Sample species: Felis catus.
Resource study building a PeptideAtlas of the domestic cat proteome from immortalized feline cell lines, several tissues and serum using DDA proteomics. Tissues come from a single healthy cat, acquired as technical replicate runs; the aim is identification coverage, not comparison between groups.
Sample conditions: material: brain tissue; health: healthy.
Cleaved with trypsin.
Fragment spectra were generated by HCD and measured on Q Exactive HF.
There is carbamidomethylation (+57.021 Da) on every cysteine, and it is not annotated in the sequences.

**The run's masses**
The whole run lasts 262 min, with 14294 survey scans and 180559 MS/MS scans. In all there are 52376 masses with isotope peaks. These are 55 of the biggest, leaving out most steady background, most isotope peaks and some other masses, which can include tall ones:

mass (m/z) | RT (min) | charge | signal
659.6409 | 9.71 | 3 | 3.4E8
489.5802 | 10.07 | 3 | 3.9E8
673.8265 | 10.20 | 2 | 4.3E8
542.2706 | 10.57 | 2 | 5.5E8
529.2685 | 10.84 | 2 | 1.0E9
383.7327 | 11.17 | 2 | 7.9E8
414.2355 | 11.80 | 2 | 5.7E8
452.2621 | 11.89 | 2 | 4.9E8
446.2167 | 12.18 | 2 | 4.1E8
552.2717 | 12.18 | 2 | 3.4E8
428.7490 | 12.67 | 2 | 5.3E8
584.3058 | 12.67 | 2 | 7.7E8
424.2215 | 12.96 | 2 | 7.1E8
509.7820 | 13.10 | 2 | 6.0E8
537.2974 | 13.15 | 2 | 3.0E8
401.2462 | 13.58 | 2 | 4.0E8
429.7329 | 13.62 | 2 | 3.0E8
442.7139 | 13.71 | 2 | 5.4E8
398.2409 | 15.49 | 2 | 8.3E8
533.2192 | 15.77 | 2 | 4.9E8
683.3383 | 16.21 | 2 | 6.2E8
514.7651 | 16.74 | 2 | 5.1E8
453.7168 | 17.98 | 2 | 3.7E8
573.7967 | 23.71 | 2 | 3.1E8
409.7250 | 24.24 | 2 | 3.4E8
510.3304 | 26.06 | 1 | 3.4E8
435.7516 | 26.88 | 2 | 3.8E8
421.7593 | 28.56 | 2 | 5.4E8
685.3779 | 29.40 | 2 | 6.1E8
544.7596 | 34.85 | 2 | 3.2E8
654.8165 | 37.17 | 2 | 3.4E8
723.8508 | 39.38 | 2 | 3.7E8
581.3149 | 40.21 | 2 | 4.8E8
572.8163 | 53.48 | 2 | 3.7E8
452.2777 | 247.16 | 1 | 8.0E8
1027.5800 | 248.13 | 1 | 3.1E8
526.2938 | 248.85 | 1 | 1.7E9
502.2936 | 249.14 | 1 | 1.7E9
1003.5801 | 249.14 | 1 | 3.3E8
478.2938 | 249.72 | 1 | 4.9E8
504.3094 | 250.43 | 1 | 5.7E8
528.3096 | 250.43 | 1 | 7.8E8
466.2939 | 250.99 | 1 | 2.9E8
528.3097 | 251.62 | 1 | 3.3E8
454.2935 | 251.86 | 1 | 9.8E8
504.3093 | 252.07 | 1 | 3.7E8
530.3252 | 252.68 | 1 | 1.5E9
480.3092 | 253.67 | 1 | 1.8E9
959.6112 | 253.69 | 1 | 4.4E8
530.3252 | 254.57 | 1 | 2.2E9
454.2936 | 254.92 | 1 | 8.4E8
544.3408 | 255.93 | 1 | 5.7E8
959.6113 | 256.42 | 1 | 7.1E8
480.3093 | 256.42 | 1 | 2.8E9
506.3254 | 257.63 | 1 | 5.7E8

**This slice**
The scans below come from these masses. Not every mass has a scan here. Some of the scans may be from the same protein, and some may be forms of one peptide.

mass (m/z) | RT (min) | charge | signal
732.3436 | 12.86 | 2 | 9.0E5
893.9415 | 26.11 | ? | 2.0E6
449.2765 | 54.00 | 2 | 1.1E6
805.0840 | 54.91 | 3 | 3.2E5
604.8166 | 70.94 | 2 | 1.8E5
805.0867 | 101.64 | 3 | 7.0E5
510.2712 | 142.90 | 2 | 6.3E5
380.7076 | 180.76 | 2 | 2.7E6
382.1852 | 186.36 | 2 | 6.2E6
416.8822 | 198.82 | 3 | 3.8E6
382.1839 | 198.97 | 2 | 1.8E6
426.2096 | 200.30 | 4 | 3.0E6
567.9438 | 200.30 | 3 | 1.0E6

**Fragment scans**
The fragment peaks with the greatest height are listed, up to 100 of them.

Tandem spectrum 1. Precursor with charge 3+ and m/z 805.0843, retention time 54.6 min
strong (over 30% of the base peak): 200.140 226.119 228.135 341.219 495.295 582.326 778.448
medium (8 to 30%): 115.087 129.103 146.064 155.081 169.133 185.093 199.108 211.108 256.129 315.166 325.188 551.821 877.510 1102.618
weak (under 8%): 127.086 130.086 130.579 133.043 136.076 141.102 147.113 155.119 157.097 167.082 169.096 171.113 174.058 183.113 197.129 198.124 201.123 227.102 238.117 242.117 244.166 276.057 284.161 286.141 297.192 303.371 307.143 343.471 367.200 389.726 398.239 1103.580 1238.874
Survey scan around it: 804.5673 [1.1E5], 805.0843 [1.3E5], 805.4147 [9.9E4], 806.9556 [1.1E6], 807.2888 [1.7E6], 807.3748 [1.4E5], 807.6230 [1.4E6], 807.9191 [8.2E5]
Fragment assignments:
mz,ion
127.09,internal-GP-CO
129.10,y1-H2O
130.09,y1-NH3
141.10,internal-PA-CO
147.11,y1
155.08,internal-GP
157.10,internal-SP-CO
167.08,internal-SP-H2O
169.10,internal-PA
169.13,internal-VP-CO
171.11,y3++
183.11,internal-LS-H2O
185.09,internal-SP
197.13,internal-VP
198.12,internal-PQ-CO
199.11,internal-PT
200.14,a2
201.12,internal-LS
211.11,b2-NH3
226.12,internal-PQ
228.14,b2
238.12,internal-PAS-H2O
244.17,y2
256.13,internal-PAS
284.16,internal-PVS
286.14,internal-SPT
315.17,b3
325.19,internal-PQV
341.22,y3
367.20,internal-PTPA
389.73,y8++
398.24,y4
495.30,y5
551.82,y11++
582.33,y6
778.45,y8
877.51,y9
1102.62,y11
Peptide call: NLSPTPASSSQGPSPQVPVSPGPPK - good, 90%
From: Endoplasmic reticulum junction formation protein lunapark (LNPK, A0ABI7Z4Z3)

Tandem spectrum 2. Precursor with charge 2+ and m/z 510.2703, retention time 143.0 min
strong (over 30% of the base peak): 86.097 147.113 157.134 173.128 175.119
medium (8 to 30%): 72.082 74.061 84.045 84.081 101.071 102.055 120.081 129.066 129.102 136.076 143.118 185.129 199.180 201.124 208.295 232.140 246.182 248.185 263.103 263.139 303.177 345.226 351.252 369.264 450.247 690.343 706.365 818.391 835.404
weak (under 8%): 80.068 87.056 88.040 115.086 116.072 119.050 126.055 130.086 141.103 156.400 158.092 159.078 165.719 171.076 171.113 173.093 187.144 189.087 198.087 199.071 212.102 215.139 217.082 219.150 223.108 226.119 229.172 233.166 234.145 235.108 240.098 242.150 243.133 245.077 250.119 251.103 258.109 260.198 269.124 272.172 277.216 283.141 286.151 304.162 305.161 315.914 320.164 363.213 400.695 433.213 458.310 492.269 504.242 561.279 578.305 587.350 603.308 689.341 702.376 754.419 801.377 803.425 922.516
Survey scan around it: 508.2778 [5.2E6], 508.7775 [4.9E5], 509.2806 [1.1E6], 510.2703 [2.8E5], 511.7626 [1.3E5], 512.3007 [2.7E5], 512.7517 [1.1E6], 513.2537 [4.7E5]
Fragment assignments:
mz,ion
84.05,imm(E-H2O)
86.10,imm(L/I)
101.07,imm(Q)
102.06,imm(E)
120.08,imm(F)
157.13,a2
158.09,y1-NH3
175.12,y1
185.13,b2
286.15,y2-NH3
303.18,y2
450.25,y3
561.28,y4-NH3
578.31,y4
689.34,y5-NH3
706.37,y5
835.40,y6
Peptide call: ALEQQFQR - firm, 99%
From: Carnitine O-palmitoyltransferase (CPT1C, A0ABI7ZL93)

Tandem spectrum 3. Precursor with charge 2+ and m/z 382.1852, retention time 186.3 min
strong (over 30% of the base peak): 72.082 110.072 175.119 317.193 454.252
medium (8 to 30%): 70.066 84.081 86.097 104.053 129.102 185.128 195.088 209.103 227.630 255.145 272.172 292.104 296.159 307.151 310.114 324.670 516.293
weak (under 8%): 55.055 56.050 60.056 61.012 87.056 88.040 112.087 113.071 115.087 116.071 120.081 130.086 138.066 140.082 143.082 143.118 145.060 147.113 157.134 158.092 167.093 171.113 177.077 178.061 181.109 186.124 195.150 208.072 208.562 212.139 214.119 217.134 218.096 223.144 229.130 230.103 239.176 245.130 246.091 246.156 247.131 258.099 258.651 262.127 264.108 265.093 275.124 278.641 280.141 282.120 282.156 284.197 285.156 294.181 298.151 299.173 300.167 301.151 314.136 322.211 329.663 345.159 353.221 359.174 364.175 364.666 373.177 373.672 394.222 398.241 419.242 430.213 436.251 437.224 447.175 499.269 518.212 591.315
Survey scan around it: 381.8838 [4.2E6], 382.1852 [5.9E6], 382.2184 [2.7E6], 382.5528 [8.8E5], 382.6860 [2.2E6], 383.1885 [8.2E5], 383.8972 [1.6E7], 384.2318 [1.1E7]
Fragment assignments:
mz,ion
88.04,a1
110.07,imm(H)
112.09,imm(R-NH3)
115.09,internal-AA-CO
143.08,internal-AA
145.06,a2
158.09,y1-NH3
167.09,internal-GH-CO
175.12,y1
181.11,internal-HA-CO
195.09,internal-GH
209.10,internal-HA
227.63,y4++
229.13,y2-NH3
246.16,y2
247.13,internal-HH-CO
275.12,internal-HH
280.14,internal-HAA
282.12,a3
292.10,b3-H2O
296.16,y5++
300.17,y3-NH3
310.11,b3
317.19,y3
324.67,y6++
373.18,precursor-H2O++
373.67,precursor-NH3++
437.22,y4-NH3
447.18,b4
454.25,y4
518.21,b5
591.32,y5
Peptide call: DGHHAAR - firm, 99%
From: Myelin basic protein (MBP, A0ABI7VUU7)

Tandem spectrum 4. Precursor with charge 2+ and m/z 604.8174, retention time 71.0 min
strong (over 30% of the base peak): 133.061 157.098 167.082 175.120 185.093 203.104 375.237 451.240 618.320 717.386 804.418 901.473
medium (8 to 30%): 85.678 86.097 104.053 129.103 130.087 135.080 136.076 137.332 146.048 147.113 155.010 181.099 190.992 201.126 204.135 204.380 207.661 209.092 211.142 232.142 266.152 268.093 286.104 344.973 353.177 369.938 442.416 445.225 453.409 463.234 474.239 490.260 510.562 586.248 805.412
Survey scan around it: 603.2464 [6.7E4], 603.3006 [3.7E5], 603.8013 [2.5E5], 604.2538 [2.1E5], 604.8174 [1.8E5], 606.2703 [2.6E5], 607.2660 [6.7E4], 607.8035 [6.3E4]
Fragment assignments:
mz,ion
157.10,internal-PS-CO
167.08,internal-PS-H2O
175.12,y1
181.10,a2
185.09,internal-PS
209.09,b2
375.24,y3
451.24,y8++
474.24,b5-H2O
490.26,y4
618.32,y5
717.39,y6
804.42,y7
901.47,y8
Peptide call: [-17.0265]-QPVPSVQDTVR - firm, 99%
From: Carnitine O-palmitoyltransferase (CPT1C, A0ABI7ZL93)

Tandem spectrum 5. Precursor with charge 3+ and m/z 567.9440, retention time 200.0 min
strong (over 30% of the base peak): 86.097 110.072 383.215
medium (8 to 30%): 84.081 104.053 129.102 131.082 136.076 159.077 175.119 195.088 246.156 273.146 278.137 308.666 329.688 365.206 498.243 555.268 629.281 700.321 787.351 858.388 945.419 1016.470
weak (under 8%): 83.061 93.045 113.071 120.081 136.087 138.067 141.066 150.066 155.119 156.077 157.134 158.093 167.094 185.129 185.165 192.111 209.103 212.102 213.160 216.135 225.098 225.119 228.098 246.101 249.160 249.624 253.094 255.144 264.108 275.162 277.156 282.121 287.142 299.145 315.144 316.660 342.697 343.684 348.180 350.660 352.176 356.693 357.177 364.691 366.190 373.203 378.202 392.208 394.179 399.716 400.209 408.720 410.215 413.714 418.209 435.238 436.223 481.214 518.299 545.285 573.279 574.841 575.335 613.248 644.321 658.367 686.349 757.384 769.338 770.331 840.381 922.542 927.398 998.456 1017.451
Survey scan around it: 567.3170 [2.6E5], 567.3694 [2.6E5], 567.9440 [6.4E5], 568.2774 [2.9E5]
Fragment assignments:
mz,ion
84.08,imm(K-NH3)
86.10,imm(L/I)
104.05,imm(M)
110.07,imm(H)
131.08,internal-AS-CO
136.08,imm(Y)
141.07,internal-AS-H2O
157.13,internal-LA-CO
158.09,y1-NH3
159.08,internal-AS
167.09,a2
175.12,y1
185.13,internal-LA
192.11,y3++
195.09,b2
209.10,internal-HA
216.14,internal-SK
225.10,internal-DH-CO
246.16,y2
249.16,internal-YL-CO
249.62,y4++
253.09,internal-DH
264.11,b3-H2O
277.16,internal-YL
278.14,b5-H2O++
282.12,b3
287.14,b5++
315.14,y5++
343.68,b6++
350.66,y6++
365.21,y3-H2O
366.19,y3-NH3
383.22,y3
392.21,b4-H2O
394.18,y7++
410.22,b4
413.71,b8-H2O++
481.21,y4-NH3
498.24,y4
545.29,a5
555.27,b5-H2O
573.28,b5
629.28,y5
700.32,y6
769.34,y7-H2O
770.33,y7-NH3
787.35,y7
840.38,y8-H2O
858.39,y8
945.42,y9
998.46,y10-H2O
Peptide call: HGSKYLASASAMDHAR - firm, 99%
From: Myelin basic protein (MBP, A0ABI7VUU7)

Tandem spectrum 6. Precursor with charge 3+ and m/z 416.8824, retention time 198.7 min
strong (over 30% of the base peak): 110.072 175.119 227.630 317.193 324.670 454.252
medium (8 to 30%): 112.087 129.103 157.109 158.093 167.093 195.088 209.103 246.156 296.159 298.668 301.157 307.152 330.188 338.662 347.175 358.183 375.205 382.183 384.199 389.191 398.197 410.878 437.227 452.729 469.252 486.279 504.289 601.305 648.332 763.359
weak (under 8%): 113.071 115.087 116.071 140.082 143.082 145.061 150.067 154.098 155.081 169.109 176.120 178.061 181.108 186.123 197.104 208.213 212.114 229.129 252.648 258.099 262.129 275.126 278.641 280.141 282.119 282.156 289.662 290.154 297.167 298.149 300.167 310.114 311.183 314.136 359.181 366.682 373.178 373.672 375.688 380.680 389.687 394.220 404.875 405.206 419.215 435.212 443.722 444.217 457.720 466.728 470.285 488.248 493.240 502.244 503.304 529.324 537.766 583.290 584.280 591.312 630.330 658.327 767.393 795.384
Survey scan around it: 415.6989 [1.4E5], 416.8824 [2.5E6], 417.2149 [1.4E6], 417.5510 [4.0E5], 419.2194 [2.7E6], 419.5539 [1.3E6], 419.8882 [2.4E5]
Against scan 3, this peptide measures about 485.27 Da heavier. Recurring here: scan 3's y1, y2, y3, y4, y4++, y5, y5++ and y6++. Moved by the same mass: scan 3's b3 to 795.38 (b8 here).
Fragment assignments:
mz,ion
110.07,imm(H)
112.09,imm(R-NH3)
115.09,internal-AA-CO
143.08,internal-AA
145.06,internal-GS
157.11,y1-H2O
158.09,y1-NH3
167.09,internal-GH-CO
175.12,y1
176.12,y1 iso1
181.11,internal-HA-CO
186.12,internal-GK
195.09,internal-GH
197.10,b2-NH3
209.10,internal-HA
227.63,y4++
229.13,y2-NH3
246.16,y2
275.13,internal-HH
280.14,internal-HAA
296.16,y5++
300.17,y3-NH3
310.11,internal-DGH
317.19,y3
324.67,y6++
330.19,a4
358.18,b4
373.18,y7-H2O++
373.67,y7-NH3++
382.18,y7++
389.19,b8-H2O++
389.69,b8-NH3++
398.20,b8++
410.88,precursor-H2O+++
437.23,y4-NH3
454.25,y4
457.72,b9-H2O++
466.73,b9++
469.25,b5-NH3
486.28,b5
493.24,b10-H2O++
502.24,b10++
537.77,b11++
583.29,b6-H2O
584.28,b6-NH3
591.31,y5
601.31,b6
630.33,a7
648.33,y6
658.33,b7
763.36,y7
767.39,a8
795.38,b8
Peptide call: RGSGKDGHHAAR - firm, 99%
From: Myelin basic protein (MBP, A0ABI7VUU7)

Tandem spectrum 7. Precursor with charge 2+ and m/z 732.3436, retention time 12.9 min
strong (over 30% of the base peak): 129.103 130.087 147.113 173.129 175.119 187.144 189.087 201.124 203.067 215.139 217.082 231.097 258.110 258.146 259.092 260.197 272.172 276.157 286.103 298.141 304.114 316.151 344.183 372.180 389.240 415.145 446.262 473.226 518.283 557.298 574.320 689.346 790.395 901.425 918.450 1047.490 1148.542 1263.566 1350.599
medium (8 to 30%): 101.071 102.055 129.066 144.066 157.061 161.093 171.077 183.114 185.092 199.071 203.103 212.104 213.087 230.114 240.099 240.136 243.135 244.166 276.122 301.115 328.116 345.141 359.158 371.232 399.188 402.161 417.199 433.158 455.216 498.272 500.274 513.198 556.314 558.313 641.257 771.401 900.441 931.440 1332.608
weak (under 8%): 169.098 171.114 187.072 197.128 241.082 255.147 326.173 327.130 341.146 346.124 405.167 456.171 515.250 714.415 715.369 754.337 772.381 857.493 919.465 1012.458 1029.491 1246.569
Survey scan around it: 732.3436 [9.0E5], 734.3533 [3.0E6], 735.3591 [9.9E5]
Fragment assignments:
mz,ion
101.07,imm(Q)
102.06,imm(E)
129.10,y1-H2O
130.09,y1-NH3
147.11,y1
171.11,internal-GI
173.13,a2
183.11,b2-H2O
189.09,internal-DT-CO
199.07,internal-DT-H2O
201.12,b2
203.07,internal-SD
203.10,internal-TE-CO
212.10,internal-QT-H2O
213.09,internal-TE-H2O
215.14,internal-IE-CO
217.08,internal-DT
230.11,internal-QT
231.10,internal-TE
240.10,internal-EQ-H2O
243.14,internal-IE
258.11,internal-EQ
258.15,y2-H2O
276.16,y2
286.10,internal-SDT-H2O
298.14,b3-H2O
301.12,internal-DQG
304.11,internal-SDT
316.15,b3
327.13,internal-QTD-H2O
328.12,internal-DTE-H2O
341.15,internal-TEQ-H2O
345.14,internal-QTD
346.12,internal-DTE
359.16,internal-TEQ
371.23,y3-H2O
389.24,y3
399.19,b4-H2O
402.16,internal-TDQG
417.20,b4
433.16,internal-SDTE
446.26,y4
515.25,y9-H2O++
556.31,y5-H2O
557.30,y5-NH3
574.32,y5
689.35,y6
772.38,y7-H2O
790.40,y7
900.44,y8-H2O
901.43,y8-NH3
918.45,y8
1029.49,y9-H2O
1047.49,y9
1148.54,y10
1263.57,y11
1332.61,y12-H2O
1350.60,y12
Peptide call: ISDTEQTDQGIEK - firm, 99%
From: Endoplasmic reticulum junction formation protein lunapark (LNPK, A0ABI7Z4Z3)

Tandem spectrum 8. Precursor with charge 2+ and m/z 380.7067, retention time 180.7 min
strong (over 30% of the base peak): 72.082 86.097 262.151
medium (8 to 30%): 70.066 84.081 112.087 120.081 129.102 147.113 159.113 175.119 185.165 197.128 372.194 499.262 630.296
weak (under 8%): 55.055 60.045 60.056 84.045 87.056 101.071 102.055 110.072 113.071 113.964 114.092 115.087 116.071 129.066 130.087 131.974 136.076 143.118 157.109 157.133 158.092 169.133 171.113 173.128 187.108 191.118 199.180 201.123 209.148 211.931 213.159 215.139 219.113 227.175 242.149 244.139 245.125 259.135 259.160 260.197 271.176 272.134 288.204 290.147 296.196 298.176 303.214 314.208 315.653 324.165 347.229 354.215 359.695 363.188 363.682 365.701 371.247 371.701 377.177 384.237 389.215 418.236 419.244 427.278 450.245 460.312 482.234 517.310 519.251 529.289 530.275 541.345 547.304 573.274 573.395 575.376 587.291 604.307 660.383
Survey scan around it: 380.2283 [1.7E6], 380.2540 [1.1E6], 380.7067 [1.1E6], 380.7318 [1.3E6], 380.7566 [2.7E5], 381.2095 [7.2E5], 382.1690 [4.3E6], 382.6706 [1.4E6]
Fragment assignments:
mz,ion
60.05,imm(S)
86.10,imm(L/I)
112.09,imm(R-NH3)
143.12,a2
157.11,y1-H2O
158.09,y1-NH3
171.11,b2
175.12,y1
244.14,y2-H2O
245.13,y2-NH3
262.15,y2
315.65,y6-NH3++
324.17,y6++
371.70,precursor-H2O++
372.19,precursor-NH3++
377.18,y3
384.24,b4
482.23,b5-NH3
499.26,b5
573.27,y5-NH3
630.30,y6-NH3
Peptide call: LGGRDSR - firm, 99%
From: Myelin basic protein (MBP, A0ABI7VUU7)

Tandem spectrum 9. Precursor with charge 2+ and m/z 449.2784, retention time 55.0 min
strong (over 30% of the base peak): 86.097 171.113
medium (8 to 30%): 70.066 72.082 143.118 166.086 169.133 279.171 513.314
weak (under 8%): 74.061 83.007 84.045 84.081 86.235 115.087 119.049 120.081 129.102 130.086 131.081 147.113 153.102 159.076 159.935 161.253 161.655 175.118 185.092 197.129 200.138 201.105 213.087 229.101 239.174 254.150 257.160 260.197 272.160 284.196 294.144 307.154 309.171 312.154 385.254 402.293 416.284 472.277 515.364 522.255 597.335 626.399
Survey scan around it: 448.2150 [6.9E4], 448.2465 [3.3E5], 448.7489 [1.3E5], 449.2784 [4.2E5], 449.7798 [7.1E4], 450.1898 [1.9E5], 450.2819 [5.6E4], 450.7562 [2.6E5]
Fragment assignments:
mz,ion
70.07,imm(P)
84.05,imm(Q-NH3)
84.08,imm(K-NH3)
86.10,imm(L/I)
175.12,y1
200.14,b2
257.16,b5++
385.25,b4
513.31,b5
626.40,b6
Peptide call: KAKGQLPR - tentative, 60%; alternatively something unlisted - tentative, 40%
From: Integrin subunit alpha 9 (ITGA9, A0ABI7WT16), if the peptide is right

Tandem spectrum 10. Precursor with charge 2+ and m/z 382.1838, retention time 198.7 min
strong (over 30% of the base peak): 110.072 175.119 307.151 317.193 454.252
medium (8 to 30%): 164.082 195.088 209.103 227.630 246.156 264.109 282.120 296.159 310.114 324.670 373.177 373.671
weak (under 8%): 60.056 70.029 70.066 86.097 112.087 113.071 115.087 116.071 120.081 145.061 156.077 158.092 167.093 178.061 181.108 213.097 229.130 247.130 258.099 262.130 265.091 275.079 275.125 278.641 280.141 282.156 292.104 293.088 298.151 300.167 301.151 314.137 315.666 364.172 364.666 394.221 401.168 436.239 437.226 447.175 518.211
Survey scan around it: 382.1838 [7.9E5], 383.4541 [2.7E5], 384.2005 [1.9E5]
Same precursor as scan 3, but 12 min later. Shared peaks include that scan's b5, y1, y2, y3, y4, y4++, y5++ and y6++.
Fragment assignments:
mz,ion
110.07,imm(H)
112.09,imm(R-NH3)
145.06,a2
158.09,y1-NH3
167.09,internal-GH-CO
175.12,y1
181.11,internal-HA-CO
195.09,internal-GH
209.10,internal-HA
227.63,y4++
229.13,y2-NH3
246.16,y2
247.13,internal-HH-CO
275.13,internal-HH
280.14,internal-HAA
282.12,a3
292.10,b3-H2O
296.16,y5++
300.17,y3-NH3
310.11,b3
317.19,y3
324.67,y6++
373.18,precursor-H2O++
373.67,precursor-NH3++
436.24,y4-H2O
437.23,y4-NH3
447.18,b4
454.25,y4
518.21,b5
Peptide call: DGHHAAR - firm, 99%
From: Myelin basic protein (MBP, A0ABI7VUU7)

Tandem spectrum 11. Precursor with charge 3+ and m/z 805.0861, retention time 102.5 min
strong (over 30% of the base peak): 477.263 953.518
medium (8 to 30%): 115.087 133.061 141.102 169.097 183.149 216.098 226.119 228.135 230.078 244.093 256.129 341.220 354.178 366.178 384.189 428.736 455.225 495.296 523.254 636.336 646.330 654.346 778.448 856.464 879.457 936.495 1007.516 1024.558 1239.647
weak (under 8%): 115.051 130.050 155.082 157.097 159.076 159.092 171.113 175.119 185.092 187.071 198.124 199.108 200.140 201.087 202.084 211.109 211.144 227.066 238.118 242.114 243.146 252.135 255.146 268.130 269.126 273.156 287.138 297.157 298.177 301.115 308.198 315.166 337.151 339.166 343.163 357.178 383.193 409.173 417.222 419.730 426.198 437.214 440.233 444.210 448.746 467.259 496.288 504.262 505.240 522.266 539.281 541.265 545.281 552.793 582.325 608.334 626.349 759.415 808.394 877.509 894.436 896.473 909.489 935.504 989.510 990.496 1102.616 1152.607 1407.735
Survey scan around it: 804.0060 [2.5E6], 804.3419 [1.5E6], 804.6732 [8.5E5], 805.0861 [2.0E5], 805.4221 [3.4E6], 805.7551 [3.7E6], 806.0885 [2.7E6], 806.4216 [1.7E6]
Same precursor as scan 1, but 48 min later. Shared peaks include scan 1's b3, y3, y3++, y5, y6, y8, y9 and y11.
Fragment assignments:
mz,ion
171.11,y3++
200.14,a2
211.11,b2-NH3
228.14,b2
297.16,b3-H2O
315.17,b3
341.22,y3
495.30,y5
582.33,y6
778.45,y8
877.51,y9
1102.62,y11
Peptide call: NLSPTPASSSQGPSPQVPVSPGPPK - good, 90%
From: Endoplasmic reticulum junction formation protein lunapark (LNPK, A0ABI7Z4Z3)
Another precursor seems to contribute: LPSPTSAPQQPASQAPPLTQGQGR, 3+, precursor 805.42. Ions: y1 175.12, b2 211.14, b3 298.18, y4 417.22, y5 545.28, y6 646.33, b7 654.35, y7 759.42, y8 856.46, b9 879.46, y9 953.52, b10 1007.52, y10 1024.56, y11 1152.61, y12 1239.65, y14 1407.74

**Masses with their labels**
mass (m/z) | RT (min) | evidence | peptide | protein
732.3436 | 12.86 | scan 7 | ISDTEQTDQGIEK | LNPK
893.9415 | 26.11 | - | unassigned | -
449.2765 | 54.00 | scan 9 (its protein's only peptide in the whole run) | KAKGQLPR (uncertain) | ITGA9, if the peptide is right (rests on one peptide)
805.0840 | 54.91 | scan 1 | NLSPTPASSSQGPSPQVPVSPGPPK | LNPK
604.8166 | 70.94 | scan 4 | [-17.0265]-QPVPSVQDTVR | CPT1C
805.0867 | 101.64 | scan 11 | NLSPTPASSSQGPSPQVPVSPGPPK | LNPK
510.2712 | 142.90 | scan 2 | ALEQQFQR | CPT1C
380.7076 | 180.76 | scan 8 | LGGRDSR | MBP
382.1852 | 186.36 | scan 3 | DGHHAAR | MBP
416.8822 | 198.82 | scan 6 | RGSGKDGHHAAR | MBP
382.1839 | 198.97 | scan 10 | DGHHAAR | MBP
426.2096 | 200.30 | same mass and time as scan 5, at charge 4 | HGSKYLASASAMDHAR | MBP
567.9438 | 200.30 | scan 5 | HGSKYLASASAMDHAR | MBP

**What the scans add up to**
- Scans 1, 7 and 11: 2 peptides of Endoplasmic reticulum junction formation protein lunapark (LNPK, A0ABI7Z4Z3). These scans cover residues 175-199 and 371-383 of its 429 residues.
- Scans 2 and 4: 2 peptides of Carnitine O-palmitoyltransferase (CPT1C, A0ABI7ZL93). These scans cover residues 174-184 and 357-364 of its 803 residues.
- Scans 3, 5, 6, 8 and 10: 4 peptides of Myelin basic protein (MBP, A0ABI7VUU7). These scans cover residues 285-300, 329-340 and 428-434 of its 442 residues.